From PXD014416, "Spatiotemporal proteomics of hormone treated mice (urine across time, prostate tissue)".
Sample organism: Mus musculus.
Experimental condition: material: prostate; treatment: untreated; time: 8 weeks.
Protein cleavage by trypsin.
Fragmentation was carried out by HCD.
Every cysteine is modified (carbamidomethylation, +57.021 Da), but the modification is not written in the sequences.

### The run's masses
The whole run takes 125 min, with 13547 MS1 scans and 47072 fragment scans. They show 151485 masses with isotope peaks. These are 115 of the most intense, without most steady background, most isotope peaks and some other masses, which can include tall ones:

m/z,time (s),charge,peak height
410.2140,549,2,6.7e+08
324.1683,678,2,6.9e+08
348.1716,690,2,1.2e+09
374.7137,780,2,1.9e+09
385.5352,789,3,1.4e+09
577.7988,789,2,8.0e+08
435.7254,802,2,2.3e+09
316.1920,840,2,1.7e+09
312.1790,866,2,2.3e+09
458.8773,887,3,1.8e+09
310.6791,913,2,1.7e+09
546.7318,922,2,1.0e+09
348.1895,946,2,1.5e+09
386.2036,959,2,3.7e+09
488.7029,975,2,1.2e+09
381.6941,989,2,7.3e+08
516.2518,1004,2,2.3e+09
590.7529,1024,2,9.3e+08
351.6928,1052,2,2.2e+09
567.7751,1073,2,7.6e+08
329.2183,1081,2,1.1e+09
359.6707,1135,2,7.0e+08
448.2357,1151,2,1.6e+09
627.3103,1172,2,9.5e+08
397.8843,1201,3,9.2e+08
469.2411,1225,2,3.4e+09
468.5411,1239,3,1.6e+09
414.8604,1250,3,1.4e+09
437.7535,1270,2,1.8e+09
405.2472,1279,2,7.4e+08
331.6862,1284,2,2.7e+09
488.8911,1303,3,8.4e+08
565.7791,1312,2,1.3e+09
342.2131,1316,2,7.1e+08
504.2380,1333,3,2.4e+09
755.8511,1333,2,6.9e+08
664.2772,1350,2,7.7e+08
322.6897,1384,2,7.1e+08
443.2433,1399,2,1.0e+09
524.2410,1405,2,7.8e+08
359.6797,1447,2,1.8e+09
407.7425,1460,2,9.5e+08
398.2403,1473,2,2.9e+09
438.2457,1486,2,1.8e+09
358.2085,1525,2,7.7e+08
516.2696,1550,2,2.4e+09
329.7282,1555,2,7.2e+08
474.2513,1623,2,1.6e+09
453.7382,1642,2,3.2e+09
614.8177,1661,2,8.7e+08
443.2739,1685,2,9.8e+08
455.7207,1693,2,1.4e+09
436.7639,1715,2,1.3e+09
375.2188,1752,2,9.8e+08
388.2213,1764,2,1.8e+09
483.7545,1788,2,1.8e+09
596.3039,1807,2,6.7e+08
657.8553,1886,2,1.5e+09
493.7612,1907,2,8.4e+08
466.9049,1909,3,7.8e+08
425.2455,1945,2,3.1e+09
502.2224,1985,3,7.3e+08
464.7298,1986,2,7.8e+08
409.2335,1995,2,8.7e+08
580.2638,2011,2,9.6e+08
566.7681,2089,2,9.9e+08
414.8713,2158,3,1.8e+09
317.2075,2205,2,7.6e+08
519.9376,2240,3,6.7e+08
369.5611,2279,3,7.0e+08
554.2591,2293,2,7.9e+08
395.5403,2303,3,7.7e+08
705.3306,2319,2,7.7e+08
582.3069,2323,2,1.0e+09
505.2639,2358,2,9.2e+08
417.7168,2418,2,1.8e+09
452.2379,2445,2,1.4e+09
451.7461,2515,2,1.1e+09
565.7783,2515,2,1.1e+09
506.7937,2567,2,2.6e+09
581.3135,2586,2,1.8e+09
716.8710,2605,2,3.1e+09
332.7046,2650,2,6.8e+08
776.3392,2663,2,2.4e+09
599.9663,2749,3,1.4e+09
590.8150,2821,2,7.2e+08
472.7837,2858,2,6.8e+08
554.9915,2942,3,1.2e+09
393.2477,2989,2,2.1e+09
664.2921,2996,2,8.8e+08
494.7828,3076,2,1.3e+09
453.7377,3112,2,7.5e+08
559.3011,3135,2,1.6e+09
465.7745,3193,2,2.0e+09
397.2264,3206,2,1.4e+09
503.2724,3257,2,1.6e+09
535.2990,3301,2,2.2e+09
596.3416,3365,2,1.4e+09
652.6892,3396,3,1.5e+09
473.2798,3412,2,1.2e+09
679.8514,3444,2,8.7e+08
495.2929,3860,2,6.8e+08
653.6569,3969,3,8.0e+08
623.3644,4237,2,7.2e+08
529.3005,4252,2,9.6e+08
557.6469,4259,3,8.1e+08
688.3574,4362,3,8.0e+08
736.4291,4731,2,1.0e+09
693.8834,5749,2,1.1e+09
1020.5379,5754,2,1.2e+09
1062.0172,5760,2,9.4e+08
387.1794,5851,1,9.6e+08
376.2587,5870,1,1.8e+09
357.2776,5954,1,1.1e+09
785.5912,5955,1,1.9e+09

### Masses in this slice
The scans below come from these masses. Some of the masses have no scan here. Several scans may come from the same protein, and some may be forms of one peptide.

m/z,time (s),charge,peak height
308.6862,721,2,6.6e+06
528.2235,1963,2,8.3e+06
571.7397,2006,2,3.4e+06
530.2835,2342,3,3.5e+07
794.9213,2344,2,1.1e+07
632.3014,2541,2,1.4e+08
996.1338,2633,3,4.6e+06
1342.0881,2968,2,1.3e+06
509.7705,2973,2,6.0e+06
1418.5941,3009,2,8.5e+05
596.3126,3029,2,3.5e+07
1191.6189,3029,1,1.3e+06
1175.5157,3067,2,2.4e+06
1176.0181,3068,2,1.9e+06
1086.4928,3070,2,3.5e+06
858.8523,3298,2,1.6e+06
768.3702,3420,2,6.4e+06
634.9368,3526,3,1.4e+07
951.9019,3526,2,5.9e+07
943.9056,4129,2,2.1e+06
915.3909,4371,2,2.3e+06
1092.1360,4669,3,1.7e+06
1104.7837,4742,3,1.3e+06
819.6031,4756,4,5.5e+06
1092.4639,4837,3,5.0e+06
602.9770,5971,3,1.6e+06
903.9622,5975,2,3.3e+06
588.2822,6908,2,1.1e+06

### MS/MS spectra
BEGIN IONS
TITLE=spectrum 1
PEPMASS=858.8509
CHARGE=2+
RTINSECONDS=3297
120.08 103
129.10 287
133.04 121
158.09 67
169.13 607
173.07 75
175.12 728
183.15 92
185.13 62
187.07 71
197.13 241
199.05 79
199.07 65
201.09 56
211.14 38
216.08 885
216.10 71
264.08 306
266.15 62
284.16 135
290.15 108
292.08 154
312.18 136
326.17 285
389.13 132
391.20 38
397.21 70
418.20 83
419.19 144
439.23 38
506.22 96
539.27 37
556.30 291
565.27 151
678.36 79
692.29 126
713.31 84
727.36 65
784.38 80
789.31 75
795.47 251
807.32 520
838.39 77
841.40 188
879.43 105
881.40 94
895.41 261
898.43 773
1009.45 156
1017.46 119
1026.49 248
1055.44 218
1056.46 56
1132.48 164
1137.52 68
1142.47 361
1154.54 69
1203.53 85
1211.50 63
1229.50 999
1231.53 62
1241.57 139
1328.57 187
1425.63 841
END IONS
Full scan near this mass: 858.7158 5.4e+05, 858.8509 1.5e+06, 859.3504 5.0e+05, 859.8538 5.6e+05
Annotated peaks:
y1 +R	175.12
y2 +D	290.15
y3 +Q	418.20
y4 +F	565.27
y5 +I	678.36
y6 +C	838.39
y7 +G	895.41
y8 +C	1055.44
y9 +S	1142.47
y10 +S	1229.50
y11 +V	1328.57
y12 +P	1425.63
y12 2+	713.31
b2 +CM	292.08
b3 +P	389.13
y1-NH3	158.09
y10-H2O	1211.50
a1	133.04
a2	264.08
internal-PV-CO	169.13
internal-PV	197.13
internal-PVS-H2O	266.15
internal-PVS	284.16
immonium F	120.08
Peptide call: CMPVSSCGCIFQDR, 0.99

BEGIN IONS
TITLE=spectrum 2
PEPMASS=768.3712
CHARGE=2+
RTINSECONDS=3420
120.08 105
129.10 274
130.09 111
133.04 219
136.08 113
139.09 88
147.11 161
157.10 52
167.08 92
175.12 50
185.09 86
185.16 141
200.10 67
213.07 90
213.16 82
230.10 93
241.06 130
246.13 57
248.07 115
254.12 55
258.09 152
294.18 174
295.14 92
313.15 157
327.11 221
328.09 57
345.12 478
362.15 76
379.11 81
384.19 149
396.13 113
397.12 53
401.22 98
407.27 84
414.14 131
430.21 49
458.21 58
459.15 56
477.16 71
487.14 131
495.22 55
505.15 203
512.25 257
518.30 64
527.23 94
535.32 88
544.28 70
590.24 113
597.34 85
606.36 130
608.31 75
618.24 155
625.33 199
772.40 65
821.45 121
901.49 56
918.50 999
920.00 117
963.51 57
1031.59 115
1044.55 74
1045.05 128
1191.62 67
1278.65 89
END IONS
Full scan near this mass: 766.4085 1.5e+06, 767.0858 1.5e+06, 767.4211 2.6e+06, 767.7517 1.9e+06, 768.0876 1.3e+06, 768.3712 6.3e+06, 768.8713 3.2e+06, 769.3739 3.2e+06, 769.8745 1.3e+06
Annotated peaks:
y1 +K	147.11
y2 +F	294.18
y3 +L	407.27
y4 +Q	535.32
y5 +A	606.36
y7 +SQ	821.45
y8 +P	918.50
y9 +I	1031.59
y10 +C	1191.62
y11 +S	1278.65
b2 +CP	258.09
b3 +S	345.12
b4 +C	505.15
b5 +I	618.24
y1-H2O	129.10
y1-NH3	130.09
y4-NH3	518.30
y8-NH3	901.49
b3-H2O	327.11
b4-H2O	487.14
a1	133.04
a2	230.10
a4	477.16
a5	590.24
internal-PS-CO	157.10
internal-PS-H2O	167.08
internal-PS	185.09
internal-QA	200.10
internal-SC	248.07
internal-PSQ-H2O	295.14
internal-PSQ	313.15
internal-PSQA	384.19
internal-PSCI	458.21
internal-PSQAQ	512.25
internal-PSQAQL	625.33
immonium F	120.08
Peptide call: CPSCIPSQAQLFK, 0.99

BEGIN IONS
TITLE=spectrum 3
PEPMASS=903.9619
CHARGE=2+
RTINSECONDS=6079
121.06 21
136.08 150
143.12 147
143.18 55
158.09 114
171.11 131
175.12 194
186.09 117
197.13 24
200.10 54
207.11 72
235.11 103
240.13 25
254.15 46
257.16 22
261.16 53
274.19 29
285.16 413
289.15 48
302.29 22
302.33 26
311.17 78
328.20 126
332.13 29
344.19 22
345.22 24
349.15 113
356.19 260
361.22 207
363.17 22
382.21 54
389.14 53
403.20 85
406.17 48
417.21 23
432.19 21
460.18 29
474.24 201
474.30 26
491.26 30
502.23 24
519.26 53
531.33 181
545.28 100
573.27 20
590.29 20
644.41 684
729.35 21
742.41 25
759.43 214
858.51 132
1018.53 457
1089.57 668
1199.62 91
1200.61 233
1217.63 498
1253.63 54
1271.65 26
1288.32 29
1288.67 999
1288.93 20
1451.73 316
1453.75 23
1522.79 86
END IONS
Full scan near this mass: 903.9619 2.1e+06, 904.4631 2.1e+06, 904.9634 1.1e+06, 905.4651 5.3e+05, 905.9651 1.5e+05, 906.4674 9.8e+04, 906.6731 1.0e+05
Annotated peaks:
y1 +R	175.12
y2 +V	274.19
y3 +S	361.22
y4 +I	474.30
y5 +G	531.33
y6 +L	644.41
y7 +D	759.43
y8 +V	858.51
y9 +C	1018.53
y10 +A	1089.57
y11 +Q	1217.63
y12 +A	1288.67
y13 +Y	1451.73
b2 +GL	171.11
b3 +N	285.16
b4 +A	356.19
b5 +Y	519.26
b6 +A	590.29
y1-NH3	158.09
y3-NH3	344.19
y7-NH3	742.41
y11-H2O	1199.62
y11-NH3	1200.61
y12-NH3	1271.65
b5-NH3	502.23
b6-NH3	573.27
a2	143.12
a3	257.16
a4	328.20
a5	491.26
internal-NA	186.09
internal-AQ	200.10
internal-AY-CO	207.11
internal-AY	235.11
internal-NAY	349.15
internal-YAQ	363.17
immonium Y	136.08
Peptide call: GLNAYAQACVDLGISVR, 0.99

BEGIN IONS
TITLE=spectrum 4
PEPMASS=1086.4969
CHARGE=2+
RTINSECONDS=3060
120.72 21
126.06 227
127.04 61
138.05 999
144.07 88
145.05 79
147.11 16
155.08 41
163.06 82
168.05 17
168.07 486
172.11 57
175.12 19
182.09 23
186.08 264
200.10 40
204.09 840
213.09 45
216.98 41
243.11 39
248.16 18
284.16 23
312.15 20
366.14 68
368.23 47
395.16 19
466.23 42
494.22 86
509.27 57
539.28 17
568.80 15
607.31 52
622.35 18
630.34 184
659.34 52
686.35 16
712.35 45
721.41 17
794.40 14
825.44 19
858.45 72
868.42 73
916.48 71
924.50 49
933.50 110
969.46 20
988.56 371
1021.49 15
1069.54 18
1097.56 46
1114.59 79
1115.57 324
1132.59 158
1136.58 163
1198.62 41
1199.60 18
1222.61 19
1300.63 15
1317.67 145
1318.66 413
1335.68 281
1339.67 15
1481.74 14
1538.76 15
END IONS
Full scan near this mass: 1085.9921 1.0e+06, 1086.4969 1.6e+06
Annotated peaks:
y1 +K	147.11
y2 +T	248.16
y4 +NF	509.27
y5 +L	622.35
y8 +PDV	933.50
b2 +QA	200.10
y8-NH3	916.48
b2-H2O	182.09
b4-NH3	395.16
b5-NH3	494.22
b6-NH3	607.31
b8-NH3	868.42
b9-NH3	969.46
a2	172.11
ox HexNAc fragment	138.05
ox HexNAc fragment	144.07
ox HexNAc-2H2O	168.07
ox HexNAc-H2O	186.08
ox HexNAc	204.09
ox HexHexNAc	366.14
Y0	1132.59
Y1	1335.68
Y1+Fuc	1481.74
Y2	1538.76
internal-PD	213.09
internal-PDV	312.15
internal-PDVLN	539.28
internal-PDVLNF	686.35
Peptide call: QAPDVLN[+1038.3751]FTK picked at isotope +1, 0.90

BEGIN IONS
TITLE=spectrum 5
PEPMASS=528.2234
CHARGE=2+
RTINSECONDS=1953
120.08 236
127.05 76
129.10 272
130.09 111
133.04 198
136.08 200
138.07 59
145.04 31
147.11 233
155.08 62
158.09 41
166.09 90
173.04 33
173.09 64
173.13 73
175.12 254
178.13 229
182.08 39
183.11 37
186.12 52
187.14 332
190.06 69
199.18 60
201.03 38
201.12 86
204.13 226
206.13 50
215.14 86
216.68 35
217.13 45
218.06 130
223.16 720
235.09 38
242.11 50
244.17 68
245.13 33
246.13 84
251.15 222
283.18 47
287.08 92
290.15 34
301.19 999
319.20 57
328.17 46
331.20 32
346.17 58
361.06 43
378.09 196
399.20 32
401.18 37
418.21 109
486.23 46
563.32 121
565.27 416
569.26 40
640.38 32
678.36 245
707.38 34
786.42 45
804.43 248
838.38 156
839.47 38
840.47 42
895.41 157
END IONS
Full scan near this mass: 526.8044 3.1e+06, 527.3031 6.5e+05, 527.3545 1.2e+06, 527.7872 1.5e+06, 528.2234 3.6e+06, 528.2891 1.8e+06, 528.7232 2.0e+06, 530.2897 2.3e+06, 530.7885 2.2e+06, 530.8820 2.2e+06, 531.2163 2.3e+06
Compared with scan 1, this peptide measures about 661.26 Da lighter. Shared peaks include scan 1's y1, y2, y3, y4, y5, y6 and y7.
Annotated peaks:
y1 +R	175.12
y2 +D	290.15
y3 +Q	418.21
y4 +F	565.27
y5 +I	678.36
y6 +C	838.38
y7 +G	895.41
b2 +CG	218.06
b3 +C	378.09
y1-NH3	158.09
y3-NH3	401.18
a1	133.04
a2	190.06
immonium F	120.08
Peptide call: CGCIFQDR, 0.99

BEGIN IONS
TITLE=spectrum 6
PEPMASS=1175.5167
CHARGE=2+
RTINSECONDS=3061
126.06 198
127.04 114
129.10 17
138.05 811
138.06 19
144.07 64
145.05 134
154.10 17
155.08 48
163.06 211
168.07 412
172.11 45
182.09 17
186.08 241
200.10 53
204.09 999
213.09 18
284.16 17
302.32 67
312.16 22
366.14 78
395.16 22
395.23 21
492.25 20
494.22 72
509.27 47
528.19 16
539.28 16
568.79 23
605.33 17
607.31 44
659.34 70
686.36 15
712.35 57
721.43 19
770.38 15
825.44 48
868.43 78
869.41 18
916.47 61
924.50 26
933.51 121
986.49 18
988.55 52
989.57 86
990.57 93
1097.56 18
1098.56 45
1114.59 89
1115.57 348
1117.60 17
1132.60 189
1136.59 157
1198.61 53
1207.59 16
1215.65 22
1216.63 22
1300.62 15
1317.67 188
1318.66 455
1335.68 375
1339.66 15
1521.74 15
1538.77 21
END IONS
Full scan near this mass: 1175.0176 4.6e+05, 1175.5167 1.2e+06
Annotated peaks:
y3 +FTK	395.23
y4 +N	509.27
y6 +VL	721.43
y8 +PD	933.51
b2 +QA	200.10
b9	986.49
y1-H2O	129.10
y4-NH3	492.25
y5-NH3	605.33
y8-NH3	916.47
b2-H2O	182.09
b4-NH3	395.16
b5-NH3	494.22
b6-NH3	607.31
b8-NH3	868.43
a2	172.11
ox HexNAc fragment	138.05
ox HexNAc fragment	144.07
ox HexNAc-2H2O	168.07
ox HexNAc-H2O	186.08
ox HexNAc	204.09
ox HexHexNAc	366.14
ox Hex2HexNAc	528.19
Y0	1132.60
Y1	1335.68
Y2	1538.77
internal-PD	213.09
internal-PDV	312.16
internal-PDVLN	539.28
Peptide call: QAPDVLN[+1216.4229]FTK picked at isotope +1, 0.90

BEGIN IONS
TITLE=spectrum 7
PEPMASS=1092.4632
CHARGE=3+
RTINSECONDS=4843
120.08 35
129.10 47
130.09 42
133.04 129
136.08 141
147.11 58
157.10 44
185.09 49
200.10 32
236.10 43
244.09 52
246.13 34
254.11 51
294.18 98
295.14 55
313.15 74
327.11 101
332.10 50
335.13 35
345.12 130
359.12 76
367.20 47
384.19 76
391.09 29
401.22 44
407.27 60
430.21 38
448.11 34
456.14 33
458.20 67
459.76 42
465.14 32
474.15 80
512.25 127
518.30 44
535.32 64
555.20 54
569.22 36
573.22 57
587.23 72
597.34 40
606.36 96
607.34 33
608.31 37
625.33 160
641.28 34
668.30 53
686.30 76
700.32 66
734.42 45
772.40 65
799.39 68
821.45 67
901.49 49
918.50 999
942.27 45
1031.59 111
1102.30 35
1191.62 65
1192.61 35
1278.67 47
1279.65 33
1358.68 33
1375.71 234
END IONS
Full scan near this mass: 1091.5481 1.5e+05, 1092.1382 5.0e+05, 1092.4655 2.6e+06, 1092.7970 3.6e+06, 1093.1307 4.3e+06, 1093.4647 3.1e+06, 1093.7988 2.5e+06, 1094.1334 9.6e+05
Against scan 2, the neutral mass is about 1739.64 Da heavier. Shared peaks include that scan's y2, y3, y4, y5, y7, y8, y9 and y10.
Annotated peaks:
y1 +K	147.11
y2 +F	294.18
y3 +L	407.27
y4 +Q	535.32
y5 +A	606.36
y6 +Q	734.42
y7 +S	821.45
y8 +P	918.50
y8 2+	459.76
y9 +I	1031.59
y10 +C	1191.62
y12 +PS	1375.71
b5	573.22
b6 +L	686.30
b7 +L	799.39
y1-H2O	129.10
y1-NH3	130.09
y4-NH3	518.30
y8-NH3	901.49
y12-NH3	1358.68
b5-H2O	555.20
b6-H2O	668.30
internal-PS-CO	157.10
internal-PS	185.09
internal-QA	200.10
internal-DQ	244.09
internal-PSQ-H2O	295.14
internal-PSQ	313.15
internal-CPS-H2O	327.11
internal-GNC	332.10
internal-YGN	335.13
internal-CPS	345.12
internal-N[+0.9840]DQ	359.12
internal-PSQA	384.19
internal-CDD	391.09
internal-CDDG	448.11
internal-PSCI	458.20
internal-N[+0.9840]DQD	474.15
internal-PSQAQ	512.25
internal-PSQAQL	625.33
immonium F	120.08
immonium C(cam)	133.04
immonium Y	136.08
Peptide call: VN[+0.9840]DQDLLCDDGCYGNCPSCIPSQAQLFK, 0.70; or VNDQ[+0.9840]DLLCDDGCYGNCPSCIPSQAQLFK, 0.25

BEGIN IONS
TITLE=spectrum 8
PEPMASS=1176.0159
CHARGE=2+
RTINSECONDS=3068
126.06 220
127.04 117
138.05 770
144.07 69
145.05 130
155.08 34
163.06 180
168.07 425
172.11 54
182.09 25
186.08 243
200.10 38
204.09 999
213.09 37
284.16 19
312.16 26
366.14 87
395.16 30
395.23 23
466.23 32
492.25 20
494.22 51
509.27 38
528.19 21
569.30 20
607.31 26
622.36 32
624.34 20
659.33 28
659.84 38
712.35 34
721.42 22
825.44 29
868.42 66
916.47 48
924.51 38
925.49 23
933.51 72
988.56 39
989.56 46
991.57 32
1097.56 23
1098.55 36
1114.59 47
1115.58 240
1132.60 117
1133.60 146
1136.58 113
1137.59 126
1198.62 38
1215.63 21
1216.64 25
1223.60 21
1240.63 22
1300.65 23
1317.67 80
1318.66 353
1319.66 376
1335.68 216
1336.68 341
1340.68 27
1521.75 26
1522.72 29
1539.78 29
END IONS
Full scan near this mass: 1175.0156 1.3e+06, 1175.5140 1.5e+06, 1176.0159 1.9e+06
Annotated peaks:
y3 +FTK	395.23
y4 +N	509.27
y5 +L	622.36
y6 +V	721.42
y8 +PD	933.51
b2 +QA	200.10
b6	624.34
y4-NH3	492.25
y8-NH3	916.47
b2-H2O	182.09
b4-NH3	395.16
b5-NH3	494.22
b6-NH3	607.31
b8-NH3	868.42
a2	172.11
ox HexNAc fragment	138.05
ox HexNAc fragment	144.07
ox HexNAc-2H2O	168.07
ox HexNAc-H2O	186.08
ox HexNAc	204.09
ox HexHexNAc	366.14
ox Hex2HexNAc	528.19
Y0	1132.60
Y1	1335.68
internal-PD	213.09
internal-PDV	312.16
Y0 isotope	1133.60
Y1 isotope	1336.68
Peptide call: QAPDVLN[+1216.4229]FTK picked at isotope +2, 0.90

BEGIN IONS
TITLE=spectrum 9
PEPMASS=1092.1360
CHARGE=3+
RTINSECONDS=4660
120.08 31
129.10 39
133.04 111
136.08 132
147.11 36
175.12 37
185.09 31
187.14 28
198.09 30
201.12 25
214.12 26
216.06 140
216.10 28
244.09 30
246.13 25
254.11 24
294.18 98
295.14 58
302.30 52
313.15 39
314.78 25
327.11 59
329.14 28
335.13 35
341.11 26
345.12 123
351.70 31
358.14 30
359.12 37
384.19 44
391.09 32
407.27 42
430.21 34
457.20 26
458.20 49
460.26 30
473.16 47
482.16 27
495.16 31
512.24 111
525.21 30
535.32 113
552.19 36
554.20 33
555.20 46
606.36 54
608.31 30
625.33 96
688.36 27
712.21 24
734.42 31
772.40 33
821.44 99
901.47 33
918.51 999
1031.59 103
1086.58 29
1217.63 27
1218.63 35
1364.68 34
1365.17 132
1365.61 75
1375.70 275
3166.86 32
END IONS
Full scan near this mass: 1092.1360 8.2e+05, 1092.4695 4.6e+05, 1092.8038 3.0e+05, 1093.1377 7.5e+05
Against scan 2, this peptide measures about 1738.66 Da heavier. The peaks in common include scan 2's y1, y2, y3, y4, y5, y7, y8 and y9.
Annotated peaks:
y1 +K	147.11
y2 +F	294.18
y3 +L	407.27
y4 +Q	535.32
y5 +A	606.36
y6 +Q	734.42
y7 +S	821.44
y8 +P	918.51
y9 +I	1031.59
y12 +PSC	1375.70
y12 2+	688.36
b2 +VN	214.12
b3 +D	329.14
b4 +Q	457.20
y1-H2O	129.10
y8-NH3	901.47
b5-NH3	555.20
internal-PS	185.09
internal-SQ-H2O	198.09
internal-SQ	216.10
internal-DQ	244.09
internal-PSQ-H2O	295.14
internal-PSQ	313.15
internal-CPS-H2O	327.11
internal-YGN	335.13
internal-CPS	345.12
internal-NDQ	358.14
internal-DQD	359.12
internal-PSQA	384.19
internal-CDD	391.09
internal-NDQD	473.16
internal-CYGN	495.16
internal-PSQAQ	512.24
internal-PSQAQL	625.33
immonium F	120.08
immonium C(cam)	133.04
immonium Y	136.08
Peptide call: VNDQDLLCDDGCYGNCPSCIPSQAQLFK, 0.90

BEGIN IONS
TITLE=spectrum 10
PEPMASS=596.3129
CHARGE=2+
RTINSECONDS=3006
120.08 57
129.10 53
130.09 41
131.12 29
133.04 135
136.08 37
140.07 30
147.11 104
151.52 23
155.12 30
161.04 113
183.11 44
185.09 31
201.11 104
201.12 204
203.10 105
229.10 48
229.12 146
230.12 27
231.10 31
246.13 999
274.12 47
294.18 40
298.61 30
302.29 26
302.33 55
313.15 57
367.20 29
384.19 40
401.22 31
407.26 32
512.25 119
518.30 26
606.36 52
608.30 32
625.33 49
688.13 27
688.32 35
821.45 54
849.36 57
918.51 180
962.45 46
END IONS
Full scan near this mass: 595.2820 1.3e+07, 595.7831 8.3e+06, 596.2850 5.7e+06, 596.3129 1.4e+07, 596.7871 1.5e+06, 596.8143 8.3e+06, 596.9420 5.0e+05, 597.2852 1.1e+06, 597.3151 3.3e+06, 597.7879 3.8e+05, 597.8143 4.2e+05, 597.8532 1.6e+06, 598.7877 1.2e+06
Against scan 2, this peptide measures about 344.12 Da lighter. The peaks in common include scan 2's y1, y2, y3, y5, y7 and y8. Moved by the same mass: that scan's b5 to 274.12 (b2 here).
Annotated peaks:
y1 +K	147.11
y2 +F	294.18
y3 +L	407.26
y5 +AQ	606.36
y7 +SQ	821.45
y8 +P	918.51
b2 +CI	274.12
y1-H2O	129.10
y1-NH3	130.09
y4-NH3	518.30
a1	133.04
a2	246.13
internal-PS	185.09
internal-PSQ	313.15
internal-PSQAQ	512.25
internal-PSQAQL	625.33
immonium F	120.08
Peptide call: CIPSQAQLFK, 0.99

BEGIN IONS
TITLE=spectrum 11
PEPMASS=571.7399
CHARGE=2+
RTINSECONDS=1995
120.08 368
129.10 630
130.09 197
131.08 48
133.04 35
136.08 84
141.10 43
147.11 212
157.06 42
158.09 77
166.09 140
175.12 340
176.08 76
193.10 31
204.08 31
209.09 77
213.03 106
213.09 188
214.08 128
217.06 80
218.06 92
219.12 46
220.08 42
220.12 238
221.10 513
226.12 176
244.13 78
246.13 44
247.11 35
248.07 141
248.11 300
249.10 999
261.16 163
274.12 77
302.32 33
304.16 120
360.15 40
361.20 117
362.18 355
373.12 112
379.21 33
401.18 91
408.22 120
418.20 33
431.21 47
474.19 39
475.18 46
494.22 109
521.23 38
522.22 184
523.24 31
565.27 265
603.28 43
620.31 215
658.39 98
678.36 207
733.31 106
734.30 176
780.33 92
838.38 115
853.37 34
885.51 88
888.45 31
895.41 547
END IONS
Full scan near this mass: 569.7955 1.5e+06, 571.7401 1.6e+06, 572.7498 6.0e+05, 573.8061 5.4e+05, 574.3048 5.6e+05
Relative to scan 5, this peptide measures about 87.03 Da heavier. Recurring here: scan 5's y1, y3, y4, y5 and y7.
Annotated peaks:
y1 +R	175.12
y3 +QD	418.20
y4 +F	565.27
y5 +I	678.36
y7 +GC	895.41
b2 +SC	248.07
y1-NH3	158.09
y3-NH3	401.18
a2	220.08
immonium F	120.08
immonium C(cam)	133.04
Peptide call: SCGCIFQDR, 0.99

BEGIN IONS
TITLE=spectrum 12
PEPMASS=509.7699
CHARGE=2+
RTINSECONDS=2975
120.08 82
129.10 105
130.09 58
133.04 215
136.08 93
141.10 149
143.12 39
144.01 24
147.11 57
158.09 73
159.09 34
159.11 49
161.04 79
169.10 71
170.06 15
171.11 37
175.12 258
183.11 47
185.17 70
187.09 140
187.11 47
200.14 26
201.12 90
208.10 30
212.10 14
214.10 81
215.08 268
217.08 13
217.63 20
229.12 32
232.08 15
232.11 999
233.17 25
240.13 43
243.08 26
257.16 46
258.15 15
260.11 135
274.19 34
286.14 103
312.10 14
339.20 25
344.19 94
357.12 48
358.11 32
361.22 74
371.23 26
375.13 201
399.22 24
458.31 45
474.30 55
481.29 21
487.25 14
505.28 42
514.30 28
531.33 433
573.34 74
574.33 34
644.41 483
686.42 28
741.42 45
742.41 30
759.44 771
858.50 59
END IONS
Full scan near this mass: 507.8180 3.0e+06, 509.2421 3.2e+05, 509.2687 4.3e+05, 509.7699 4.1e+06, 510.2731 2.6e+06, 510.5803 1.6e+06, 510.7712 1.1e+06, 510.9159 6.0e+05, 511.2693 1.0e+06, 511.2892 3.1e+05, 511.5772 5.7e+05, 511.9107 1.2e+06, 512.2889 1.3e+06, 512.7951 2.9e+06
Relative to scan 3, this peptide measures about 788.38 Da lighter. The peaks in common include scan 3's y1, y2, y3, y4, y5, y6, y7 and y8.
Annotated peaks:
y1 +R	175.12
y2 +V	274.19
y3 +S	361.22
y4 +I	474.30
y5 +G	531.33
y6 +L	644.41
y7 +D	759.44
y8 +V	858.50
b2 +CV	260.11
b3 +D	375.13
y1-NH3	158.09
y2-NH3	257.16
y3-NH3	344.19
y5-NH3	514.30
y7-H2O	741.42
y7-NH3	742.41
b3-H2O	357.12
a1	133.04
a2	232.11
internal-LG-CO	143.12
internal-SV-CO	159.11
internal-SV-H2O	169.10
internal-LG	171.11
internal-IS-H2O	183.11
internal-SV	187.11
internal-IS	201.12
internal-DL	229.12
internal-GIS-H2O	240.13
internal-GIS	258.15
internal-DLG	286.14
internal-LGIS	371.23
internal-DLGI	399.22
Peptide call: CVDLGISVR, 0.99

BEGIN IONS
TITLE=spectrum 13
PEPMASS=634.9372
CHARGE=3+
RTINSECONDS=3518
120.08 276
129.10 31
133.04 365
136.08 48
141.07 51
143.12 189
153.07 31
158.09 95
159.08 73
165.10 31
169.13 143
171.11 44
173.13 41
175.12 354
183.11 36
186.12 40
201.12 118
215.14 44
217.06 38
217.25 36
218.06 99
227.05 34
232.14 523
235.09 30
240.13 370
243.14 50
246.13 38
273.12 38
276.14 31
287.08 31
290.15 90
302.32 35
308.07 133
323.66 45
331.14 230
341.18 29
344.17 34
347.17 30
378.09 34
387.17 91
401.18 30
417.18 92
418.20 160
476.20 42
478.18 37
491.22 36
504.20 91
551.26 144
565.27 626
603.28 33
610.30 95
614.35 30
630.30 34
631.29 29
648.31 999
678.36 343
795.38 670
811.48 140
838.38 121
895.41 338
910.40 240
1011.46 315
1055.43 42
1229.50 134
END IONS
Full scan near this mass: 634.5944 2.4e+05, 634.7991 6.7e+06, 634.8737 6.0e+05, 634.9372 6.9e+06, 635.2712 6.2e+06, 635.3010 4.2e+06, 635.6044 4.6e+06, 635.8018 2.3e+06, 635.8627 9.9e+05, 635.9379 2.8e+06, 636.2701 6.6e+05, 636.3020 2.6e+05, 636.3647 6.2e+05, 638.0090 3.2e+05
Relative to scan 1, the neutral mass is about 186.10 Da heavier. Recurring here: that scan's y2, y3, y4, y5, y6, y7, y8 and y10. Shifted by that mass: scan 1's b2 to 478.18 (b4 here).
Annotated peaks:
y1 +R	175.12
y2 +D	290.15
y3 +Q	418.20
y4 +F	565.27
y5 +I	678.36
y6 +C	838.38
y7 +G	895.41
y8 +C	1055.43
y10 +SS	1229.50
b2 +GL	171.11
b3 +C	331.14
b4 +M[+15.9949]	478.18
y1-NH3	158.09
y2-NH3	273.12
y3-NH3	401.18
b6-CH4SO	610.30
a2	143.12
internal-M[+15.9949]PV	344.17
internal-CGC	378.09
immonium F	120.08
immonium C(cam)	133.04
Peptide call: GLCM[+15.9949]PVSSCGCIFQDR, 0.99
Apparently also in the isolation window: GTVTDFPGFDGR/2 at m/z 634.80, with b2 159.08, y2 232.14, y3 347.17, y5 551.26, y6 648.31, y7 795.38, y8 910.40, y9 1011.46

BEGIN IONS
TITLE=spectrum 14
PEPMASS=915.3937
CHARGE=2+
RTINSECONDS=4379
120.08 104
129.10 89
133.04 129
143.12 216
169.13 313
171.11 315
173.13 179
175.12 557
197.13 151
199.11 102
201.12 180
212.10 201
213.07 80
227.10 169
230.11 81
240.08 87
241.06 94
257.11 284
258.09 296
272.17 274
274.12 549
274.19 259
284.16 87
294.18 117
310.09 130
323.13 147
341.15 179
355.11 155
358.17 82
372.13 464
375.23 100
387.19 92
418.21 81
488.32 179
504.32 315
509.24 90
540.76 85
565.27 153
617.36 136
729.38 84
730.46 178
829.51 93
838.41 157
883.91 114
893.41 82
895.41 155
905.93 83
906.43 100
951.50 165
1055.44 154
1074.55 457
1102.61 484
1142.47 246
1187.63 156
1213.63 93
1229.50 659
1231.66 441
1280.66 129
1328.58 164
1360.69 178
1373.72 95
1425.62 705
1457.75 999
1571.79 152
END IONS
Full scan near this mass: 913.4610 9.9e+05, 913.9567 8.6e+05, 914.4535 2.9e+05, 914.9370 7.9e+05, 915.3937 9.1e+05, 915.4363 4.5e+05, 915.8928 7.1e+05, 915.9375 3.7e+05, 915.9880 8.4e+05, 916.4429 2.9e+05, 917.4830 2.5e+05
Compared with scan 1, the neutral mass is about 113.09 Da heavier. Shared peaks include scan 1's y3, y4, y7, y8, y9, y10, y11 and y12.
Annotated peaks:
y1 +R	175.12
y3 +QD	418.21
y4 +F	565.27
y7 +GCI	895.41
y8 +C	1055.44
y9 +S	1142.47
y10 +S	1229.50
y11 +V	1328.58
y12 +P	1425.62
b2 +LC	274.12
internal-PVS	284.16
immonium F	120.08
immonium C(cam)	133.04
Peptide call: LCMPVSSCGCIFQDR, 0.99

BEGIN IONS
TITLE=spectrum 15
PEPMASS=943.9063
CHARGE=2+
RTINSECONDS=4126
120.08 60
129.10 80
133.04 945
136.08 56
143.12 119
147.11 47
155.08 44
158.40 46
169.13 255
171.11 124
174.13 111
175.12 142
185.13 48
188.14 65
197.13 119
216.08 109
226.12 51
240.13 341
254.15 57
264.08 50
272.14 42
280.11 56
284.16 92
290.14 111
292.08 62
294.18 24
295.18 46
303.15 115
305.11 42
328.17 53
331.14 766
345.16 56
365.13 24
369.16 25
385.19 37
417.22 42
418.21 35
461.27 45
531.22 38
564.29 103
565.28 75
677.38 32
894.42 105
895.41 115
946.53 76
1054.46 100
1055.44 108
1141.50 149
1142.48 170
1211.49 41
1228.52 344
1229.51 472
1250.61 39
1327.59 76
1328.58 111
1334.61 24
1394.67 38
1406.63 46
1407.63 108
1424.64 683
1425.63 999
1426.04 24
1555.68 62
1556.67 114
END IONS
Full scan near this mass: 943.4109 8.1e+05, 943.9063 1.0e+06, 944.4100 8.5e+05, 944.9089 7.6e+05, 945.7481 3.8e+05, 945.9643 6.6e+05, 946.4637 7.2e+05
Against scan 13, this peptide measures about 15.99 Da lighter. Shared peaks include that scan's b3, y1, y2, y3, y4, y7, y8 and y10.
Annotated peaks:
y1 +R	175.12
y2 +D	290.14
y3 +Q	418.21
y4 +F	565.28
y7 +GCI	895.41
y8 +C	1055.44
y9 +S	1142.48
y10 +S	1229.51
y11 +V	1328.58
y12 +P	1425.63
y13 +M	1556.67
b2 +GL	171.11
b3 +C	331.14
y2-H2O	272.14
y10-H2O	1211.49
y12-H2O	1407.63
a2	143.12
a3	303.15
internal-PV-CO	169.13
internal-PV	197.13
internal-CM-CO	264.08
internal-PVS	284.16
internal-CM	292.08
internal-MPV	328.17
internal-PVSSC	531.22
immonium F	120.08
immonium C(cam)	133.04
Peptide call: GLCMPVSSCGCIFQDR, 0.99

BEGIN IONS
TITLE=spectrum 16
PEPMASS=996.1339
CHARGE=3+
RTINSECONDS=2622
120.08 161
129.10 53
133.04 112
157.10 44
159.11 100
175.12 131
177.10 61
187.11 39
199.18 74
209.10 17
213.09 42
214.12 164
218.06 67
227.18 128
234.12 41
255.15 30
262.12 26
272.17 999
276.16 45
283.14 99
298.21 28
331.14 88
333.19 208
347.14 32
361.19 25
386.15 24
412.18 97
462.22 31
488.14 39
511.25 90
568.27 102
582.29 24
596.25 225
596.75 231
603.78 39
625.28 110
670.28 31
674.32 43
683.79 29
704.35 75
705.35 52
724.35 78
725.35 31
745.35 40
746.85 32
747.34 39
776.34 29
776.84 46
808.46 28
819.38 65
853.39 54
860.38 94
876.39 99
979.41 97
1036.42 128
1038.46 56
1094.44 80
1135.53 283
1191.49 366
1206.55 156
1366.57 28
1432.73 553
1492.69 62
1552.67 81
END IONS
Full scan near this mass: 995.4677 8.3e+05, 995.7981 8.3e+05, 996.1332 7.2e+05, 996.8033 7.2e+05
Annotated peaks:
y2 +EK	276.16
y4 +AD	462.22
y5 +Y	625.28
y6 +V	724.35
y7 +E	853.39
y9 +GQ	1038.46
y10 +P	1135.53
y10 2+	568.27
y11 +A	1206.55
y11 2+	603.78
y13 +LL	1432.73
y1-H2O	129.10
internal-PGQ	283.14
internal-LLA	298.21
internal-GCI	331.14
internal-PGQE	412.18
internal-PGQEV	511.25
internal-PGQEVY	674.32
immonium F	120.08
immonium C(cam)	133.04
Peptide call: M[+15.9949]PVSSCGCIFQDRLLAPGQEVYADEK, 0.75; or MP[+15.9949]VSSCGCIFQDRLLAPGQEVYADEK, 0.15

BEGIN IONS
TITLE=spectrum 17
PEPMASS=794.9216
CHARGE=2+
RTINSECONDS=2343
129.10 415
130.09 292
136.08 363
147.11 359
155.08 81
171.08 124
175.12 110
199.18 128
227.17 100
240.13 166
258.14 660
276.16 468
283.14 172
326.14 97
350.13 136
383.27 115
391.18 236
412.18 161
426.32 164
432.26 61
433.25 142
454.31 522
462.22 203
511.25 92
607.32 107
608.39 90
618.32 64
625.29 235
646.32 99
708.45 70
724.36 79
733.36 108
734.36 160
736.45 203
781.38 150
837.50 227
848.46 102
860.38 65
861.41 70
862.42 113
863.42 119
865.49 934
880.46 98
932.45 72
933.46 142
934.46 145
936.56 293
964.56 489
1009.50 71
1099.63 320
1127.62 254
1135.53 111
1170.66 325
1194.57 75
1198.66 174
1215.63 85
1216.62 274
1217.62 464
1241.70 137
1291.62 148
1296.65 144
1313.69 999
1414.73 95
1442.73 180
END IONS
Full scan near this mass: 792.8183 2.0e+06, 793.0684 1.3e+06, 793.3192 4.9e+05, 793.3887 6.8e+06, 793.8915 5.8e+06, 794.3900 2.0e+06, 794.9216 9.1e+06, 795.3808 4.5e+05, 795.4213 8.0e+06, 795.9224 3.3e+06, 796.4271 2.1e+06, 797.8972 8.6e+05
Annotated peaks:
y1 +K	147.11
y2 +E	276.16
y3 +D	391.18
y4 +A	462.22
y5 +Y	625.29
y6 +V	724.36
y10	1135.53
b3 +RLL	383.27
b4 +A	454.31
b6 +PG	608.39
b7 +Q	736.45
b8 +E	865.49
b8 2+	433.25
b9 +V	964.56
b10 +Y	1127.62
b11 +A	1198.66
b12 +D	1313.69
b13 +E	1442.73
y1-H2O	129.10
y1-NH3	130.09
y2-H2O	258.14
y13-H2O	1414.73
b8-NH3	848.46
b12-NH3	1296.65
a4	426.32
a7	708.45
a8	837.50
a9	936.56
a10	1099.63
a11	1170.66
internal-PG	155.08
internal-LL-CO	199.18
internal-LL	227.17
internal-PGQ	283.14
internal-YAD	350.13
internal-PGQE	412.18
internal-PGQEV	511.25
immonium Y	136.08
Peptide call: RLLAPGQEVYADEK, 0.99

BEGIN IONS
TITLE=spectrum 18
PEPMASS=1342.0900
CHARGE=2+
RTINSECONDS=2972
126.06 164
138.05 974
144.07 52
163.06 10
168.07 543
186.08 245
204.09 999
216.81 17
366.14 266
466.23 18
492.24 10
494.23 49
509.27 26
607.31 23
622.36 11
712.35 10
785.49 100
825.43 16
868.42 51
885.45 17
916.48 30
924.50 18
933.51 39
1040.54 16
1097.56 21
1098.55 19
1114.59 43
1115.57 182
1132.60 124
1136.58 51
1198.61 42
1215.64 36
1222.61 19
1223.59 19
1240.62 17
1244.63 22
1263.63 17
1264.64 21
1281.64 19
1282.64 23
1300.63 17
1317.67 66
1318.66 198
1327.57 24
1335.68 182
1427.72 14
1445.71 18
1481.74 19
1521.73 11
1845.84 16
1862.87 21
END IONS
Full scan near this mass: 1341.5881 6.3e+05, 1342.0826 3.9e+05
Annotated peaks:
y4	509.27
y5 +L	622.36
y8 +PDV	933.51
b8	885.45
y4-NH3	492.24
y8-NH3	916.48
b5-NH3	494.23
b6-NH3	607.31
b8-NH3	868.42
ox HexNAc fragment	138.05
ox HexNAc fragment	144.07
ox HexNAc-2H2O	168.07
ox HexNAc-H2O	186.08
ox HexNAc	204.09
ox HexHexNAc	366.14
Y0	1132.60
Y1	1335.68
Y1+Fuc	1481.74
Y4	1862.87
Peptide call: QAPDVLNFTK with an N-glycan of about 1550 Da, composition not settled, taking the precursor as the M+1 isotope peak, 0.90

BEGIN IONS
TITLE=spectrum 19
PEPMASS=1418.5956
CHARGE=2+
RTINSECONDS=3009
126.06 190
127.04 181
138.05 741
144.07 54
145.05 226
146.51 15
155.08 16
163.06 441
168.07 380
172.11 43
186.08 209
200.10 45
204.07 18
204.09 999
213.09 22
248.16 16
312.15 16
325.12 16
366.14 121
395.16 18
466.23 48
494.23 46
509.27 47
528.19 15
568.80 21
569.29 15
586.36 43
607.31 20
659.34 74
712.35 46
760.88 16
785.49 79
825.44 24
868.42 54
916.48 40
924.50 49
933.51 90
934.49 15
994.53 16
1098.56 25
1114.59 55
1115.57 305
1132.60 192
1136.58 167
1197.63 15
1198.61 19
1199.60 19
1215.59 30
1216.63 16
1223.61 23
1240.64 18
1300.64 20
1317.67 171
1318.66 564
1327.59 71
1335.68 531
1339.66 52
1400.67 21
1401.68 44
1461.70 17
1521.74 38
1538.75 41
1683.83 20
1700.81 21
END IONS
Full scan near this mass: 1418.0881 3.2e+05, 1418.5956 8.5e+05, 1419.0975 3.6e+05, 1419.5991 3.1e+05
Annotated peaks:
y2 +TK	248.16
y4 +NF	509.27
y8	933.51
b2 +QA	200.10
y8-NH3	916.48
b4-NH3	395.16
b5-NH3	494.23
b6-NH3	607.31
b8-NH3	868.42
a2	172.11
ox HexNAc fragment	138.05
ox HexNAc fragment	144.07
ox HexNAc-2H2O	168.07
ox HexNAc-H2O	186.08
ox HexNAc	204.09
ox HexHexNAc	366.14
ox Hex2HexNAc	528.19
Y0	1132.60
Y1	1335.68
Y2	1538.75
Y3	1700.81
internal-PD	213.09
internal-PDV	312.15
Peptide call: QAPDVLN[+1702.5813]FTK picked at isotope +1, 0.90

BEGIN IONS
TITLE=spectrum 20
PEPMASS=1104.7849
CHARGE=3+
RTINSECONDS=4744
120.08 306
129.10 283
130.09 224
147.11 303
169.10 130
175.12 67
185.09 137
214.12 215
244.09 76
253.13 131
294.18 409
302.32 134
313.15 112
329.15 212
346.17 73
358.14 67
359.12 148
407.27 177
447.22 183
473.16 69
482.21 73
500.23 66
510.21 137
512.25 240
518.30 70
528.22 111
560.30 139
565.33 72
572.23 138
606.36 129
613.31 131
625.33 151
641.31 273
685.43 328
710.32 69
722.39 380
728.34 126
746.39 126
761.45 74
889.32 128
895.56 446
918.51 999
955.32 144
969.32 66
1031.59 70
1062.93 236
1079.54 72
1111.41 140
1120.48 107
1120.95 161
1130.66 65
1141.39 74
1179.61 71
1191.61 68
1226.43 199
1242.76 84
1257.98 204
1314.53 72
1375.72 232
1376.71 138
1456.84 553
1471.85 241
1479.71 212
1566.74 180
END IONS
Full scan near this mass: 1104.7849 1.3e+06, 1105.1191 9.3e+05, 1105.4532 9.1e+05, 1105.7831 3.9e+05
Compared with scan 9, the neutral mass is about 37.95 Da heavier. Shared peaks include that scan's b2, b3, y1, y2, y3, y5, y8 and y9.
Annotated peaks:
y1 +K	147.11
y2 +F	294.18
y3 +L	407.27
y5 +AQ	606.36
y8 +PSQ	918.51
y9 +I	1031.59
y10 +C	1191.61
y21 2+	1257.98
y22 2+ +L	1314.53
b2 +VN	214.12
b3 +D	329.15
b5 +QD	572.23
b9	1111.41
b10 +D	1226.43
y1-H2O	129.10
y1-NH3	130.09
y4-NH3	518.30
internal-PSQ	313.15
internal-NDQ	358.14
internal-DQD	359.12
internal-PSQAQ	512.25
internal-PSQAQL	625.33
immonium F	120.08
Peptide call: VNDQDLLCDDGCYGNCPSCIPSQAQLFK + a calcium ion in place of two protons (+37.947 Da) (site open), 0.90

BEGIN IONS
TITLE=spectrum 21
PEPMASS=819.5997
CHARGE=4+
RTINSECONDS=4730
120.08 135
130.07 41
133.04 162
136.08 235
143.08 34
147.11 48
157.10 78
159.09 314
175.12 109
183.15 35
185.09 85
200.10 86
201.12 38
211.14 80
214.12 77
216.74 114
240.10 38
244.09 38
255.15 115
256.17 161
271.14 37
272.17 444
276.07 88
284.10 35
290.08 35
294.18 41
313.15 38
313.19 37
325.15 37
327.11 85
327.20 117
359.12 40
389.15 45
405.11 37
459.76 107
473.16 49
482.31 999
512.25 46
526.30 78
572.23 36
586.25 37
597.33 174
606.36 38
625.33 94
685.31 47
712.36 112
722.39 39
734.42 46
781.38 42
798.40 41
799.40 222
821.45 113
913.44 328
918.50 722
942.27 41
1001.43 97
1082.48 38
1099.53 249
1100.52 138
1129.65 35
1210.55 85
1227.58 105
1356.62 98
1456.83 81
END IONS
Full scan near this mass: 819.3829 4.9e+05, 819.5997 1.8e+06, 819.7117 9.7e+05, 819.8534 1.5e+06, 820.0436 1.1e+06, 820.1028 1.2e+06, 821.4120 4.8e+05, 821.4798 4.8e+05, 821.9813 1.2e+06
Relative to scan 9, the neutral mass is about 0.98 Da heavier. Recurring here: that scan's b2, y1, y2, y5, y6, y7 and y8.
Annotated peaks:
y1 +K	147.11
y2 +F	294.18
y5 +AQL	606.36
y6 +Q	734.42
y7 +S	821.45
y8 +P	918.50
y8 2+	459.76
b2 +VN	214.12
b5 +DQD	572.23
b6 +L	685.31
b7 +L	798.40
internal-PSQ	313.15
internal-AQL	313.19
internal-DQD	359.12
internal-LCD	389.15
internal-NDQD	473.16
internal-PSQAQ	512.25
internal-PSQAQL	625.33
immonium F	120.08
immonium C(cam)	133.04
immonium Y	136.08
Peptide call: VNDQDLLCDDGCYGN[+0.9840]CPSCIPSQAQLFK, 0.65; or VNDQDLLCDDGCYGNCPSCIPSQAQLFK picked at isotope +1, 0.25

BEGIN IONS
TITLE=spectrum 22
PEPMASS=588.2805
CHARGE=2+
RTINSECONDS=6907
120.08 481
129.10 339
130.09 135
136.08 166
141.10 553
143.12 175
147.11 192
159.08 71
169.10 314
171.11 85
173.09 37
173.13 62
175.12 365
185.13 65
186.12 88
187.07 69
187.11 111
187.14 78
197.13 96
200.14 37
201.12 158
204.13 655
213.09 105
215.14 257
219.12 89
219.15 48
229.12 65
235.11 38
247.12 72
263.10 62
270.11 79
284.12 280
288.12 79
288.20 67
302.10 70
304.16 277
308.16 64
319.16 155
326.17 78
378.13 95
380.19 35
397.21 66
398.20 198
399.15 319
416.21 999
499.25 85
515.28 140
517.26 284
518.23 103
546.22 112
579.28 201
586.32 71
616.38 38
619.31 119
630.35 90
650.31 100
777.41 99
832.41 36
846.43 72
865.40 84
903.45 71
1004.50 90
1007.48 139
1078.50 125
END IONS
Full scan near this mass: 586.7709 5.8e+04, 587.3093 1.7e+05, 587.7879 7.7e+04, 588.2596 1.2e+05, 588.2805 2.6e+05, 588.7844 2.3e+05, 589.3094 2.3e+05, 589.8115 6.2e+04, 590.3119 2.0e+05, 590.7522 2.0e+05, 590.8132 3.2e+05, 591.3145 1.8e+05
Annotated peaks:
y1 +K	147.11
y2 +G	204.13
y3 +D	319.16
y4 +P	416.21
y5 +T	517.26
y6 +L	630.35
y7 +F	777.41
y9 +DD	1007.48
y10 +A	1078.50
b2 +PA	169.10
b3 +D	284.12
b4 +D	399.15
b5 +F	546.22
y1-H2O	129.10
y1-NH3	130.09
y2-H2O	186.12
y2-NH3	187.11
y4-H2O	398.20
y5-H2O	499.25
a2	141.10
prec-H2O 2+	579.28
internal-AD-CO	159.08
internal-AD	187.07
internal-LT-CO	187.14
internal-LT-H2O	197.13
internal-PD	213.09
internal-LT	215.14
internal-DF-CO	235.11
internal-DF	263.10
internal-PDG	270.11
internal-ADD	302.10
internal-DDF	378.13
immonium F	120.08
Peptide call: PADDFLTPDGK, 0.99

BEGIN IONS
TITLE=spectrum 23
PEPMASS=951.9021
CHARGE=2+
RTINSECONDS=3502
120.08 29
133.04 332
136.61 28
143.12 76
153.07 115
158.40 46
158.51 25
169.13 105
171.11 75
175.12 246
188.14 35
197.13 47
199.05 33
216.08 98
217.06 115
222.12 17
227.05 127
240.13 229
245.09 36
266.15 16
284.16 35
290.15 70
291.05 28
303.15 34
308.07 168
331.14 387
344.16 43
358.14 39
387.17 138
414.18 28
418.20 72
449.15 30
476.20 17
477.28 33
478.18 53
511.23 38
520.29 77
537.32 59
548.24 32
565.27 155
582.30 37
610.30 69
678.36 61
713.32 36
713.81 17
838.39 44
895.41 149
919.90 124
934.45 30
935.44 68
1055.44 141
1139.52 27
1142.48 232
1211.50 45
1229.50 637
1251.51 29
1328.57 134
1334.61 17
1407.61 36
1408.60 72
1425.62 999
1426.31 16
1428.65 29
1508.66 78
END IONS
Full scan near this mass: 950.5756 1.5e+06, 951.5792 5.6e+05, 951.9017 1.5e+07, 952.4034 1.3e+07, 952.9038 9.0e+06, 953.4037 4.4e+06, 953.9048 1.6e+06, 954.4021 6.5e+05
The same neutral mass as scan 13, at another charge and at about the same time. The peaks in common include that scan's y2, y3, y4, y5, y6, y7, y8 and y10.
Annotated peaks:
y1 +R	175.12
y2 +D	290.15
y3 +Q	418.20
y4 +F	565.27
y5 +I	678.36
y6 +C	838.39
y7 +G	895.41
y8 +C	1055.44
y9 +S	1142.48
y10 +S	1229.50
y11 +V	1328.57
y12 +P	1425.62
y12 2+	713.32
b2 +GL	171.11
b3 +C	331.14
b4 +M[+15.9949]	478.18
y4-NH3	548.24
y10-H2O	1211.50
y12-H2O	1407.61
y12-NH3	1408.60
y13-CH4SO	1508.66
b4-CH4SO	414.18
b5-CH4SO	511.23
b6-CH4SO	610.30
a2	143.12
a3	303.15
prec-CH4SO 2+	919.90
internal-PV-CO	169.13
internal-PV	197.13
internal-M[+15.9949]P	245.09
internal-PVS-H2O	266.15
internal-PVS	284.16
internal-CM[+15.9949]	308.07
internal-M[+15.9949]PV	344.16
immonium F	120.08
immonium C(cam)	133.04
Peptide call: GLCM[+15.9949]PVSSCGCIFQDR, 0.99

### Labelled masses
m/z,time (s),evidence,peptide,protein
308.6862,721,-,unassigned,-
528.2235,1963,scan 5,CGCIFQDR,Fcgbpl1
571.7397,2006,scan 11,SCGCIFQDR,Fcgbpl1
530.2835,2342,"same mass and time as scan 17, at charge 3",RLLAPGQEVYADEK,Fcgbpl1
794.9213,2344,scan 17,RLLAPGQEVYADEK,Fcgbpl1
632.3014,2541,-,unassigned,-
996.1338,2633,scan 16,M[+15.9949]PVSSCGCIFQDRLLAPGQEVYADEK (site uncertain),Fcgbpl1
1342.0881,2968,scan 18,"QAPDVLNFTK with an N-glycan of about 1550 Da, composition not settled, taking the precursor as the M+1 isotope peak",Fcgbpl1
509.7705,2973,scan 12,CVDLGISVR,Fcgbpl1
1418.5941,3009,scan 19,QAPDVLN[+1702.5813]FTK picked at isotope +1,Fcgbpl1
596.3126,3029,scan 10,CIPSQAQLFK,Fcgbpl1
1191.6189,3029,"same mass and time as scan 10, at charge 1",CIPSQAQLFK,Fcgbpl1
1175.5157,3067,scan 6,QAPDVLN[+1216.4229]FTK picked at isotope +1,Fcgbpl1
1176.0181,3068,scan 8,QAPDVLN[+1216.4229]FTK picked at isotope +2,Fcgbpl1
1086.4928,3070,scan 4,QAPDVLN[+1038.3751]FTK picked at isotope +1,Fcgbpl1
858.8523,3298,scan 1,CMPVSSCGCIFQDR,Fcgbpl1
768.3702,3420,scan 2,CPSCIPSQAQLFK,Fcgbpl1
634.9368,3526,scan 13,GLCM[+15.9949]PVSSCGCIFQDR,Fcgbpl1
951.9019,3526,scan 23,GLCM[+15.9949]PVSSCGCIFQDR,Fcgbpl1
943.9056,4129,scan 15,GLCMPVSSCGCIFQDR,Fcgbpl1
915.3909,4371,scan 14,LCMPVSSCGCIFQDR,Fcgbpl1
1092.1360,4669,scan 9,VNDQDLLCDDGCYGNCPSCIPSQAQLFK,Fcgbpl1
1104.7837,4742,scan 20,"VNDQDLLCDDGCYGNCPSCIPSQAQLFK plus a calcium ion in place of two protons (+37.947 Da), site not determined",Fcgbpl1
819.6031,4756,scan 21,VNDQDLLCDDGCYGN[+0.9840]CPSCIPSQAQLFK (uncertain),Fcgbpl1
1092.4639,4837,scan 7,VN[+0.9840]DQDLLCDDGCYGNCPSCIPSQAQLFK (site uncertain),Fcgbpl1
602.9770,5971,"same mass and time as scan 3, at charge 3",GLNAYAQACVDLGISVR,Fcgbpl1
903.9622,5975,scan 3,GLNAYAQACVDLGISVR,Fcgbpl1
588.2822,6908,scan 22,PADDFLTPDGK,Fcgbpl1

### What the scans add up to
- Scans 1, 2, 3, 4, 5, 6, 7, 8, 9, 10, 11, 12, 13, 14, 15, 16, 17, 18, 19, 20, 21, 22 and 23: 14 peptides of Mucin-2 (Fcgbpl1, E9PVG8). These scans cover residues 202-222, 226-253, 301-317 and 375-403 of its 2581 residues.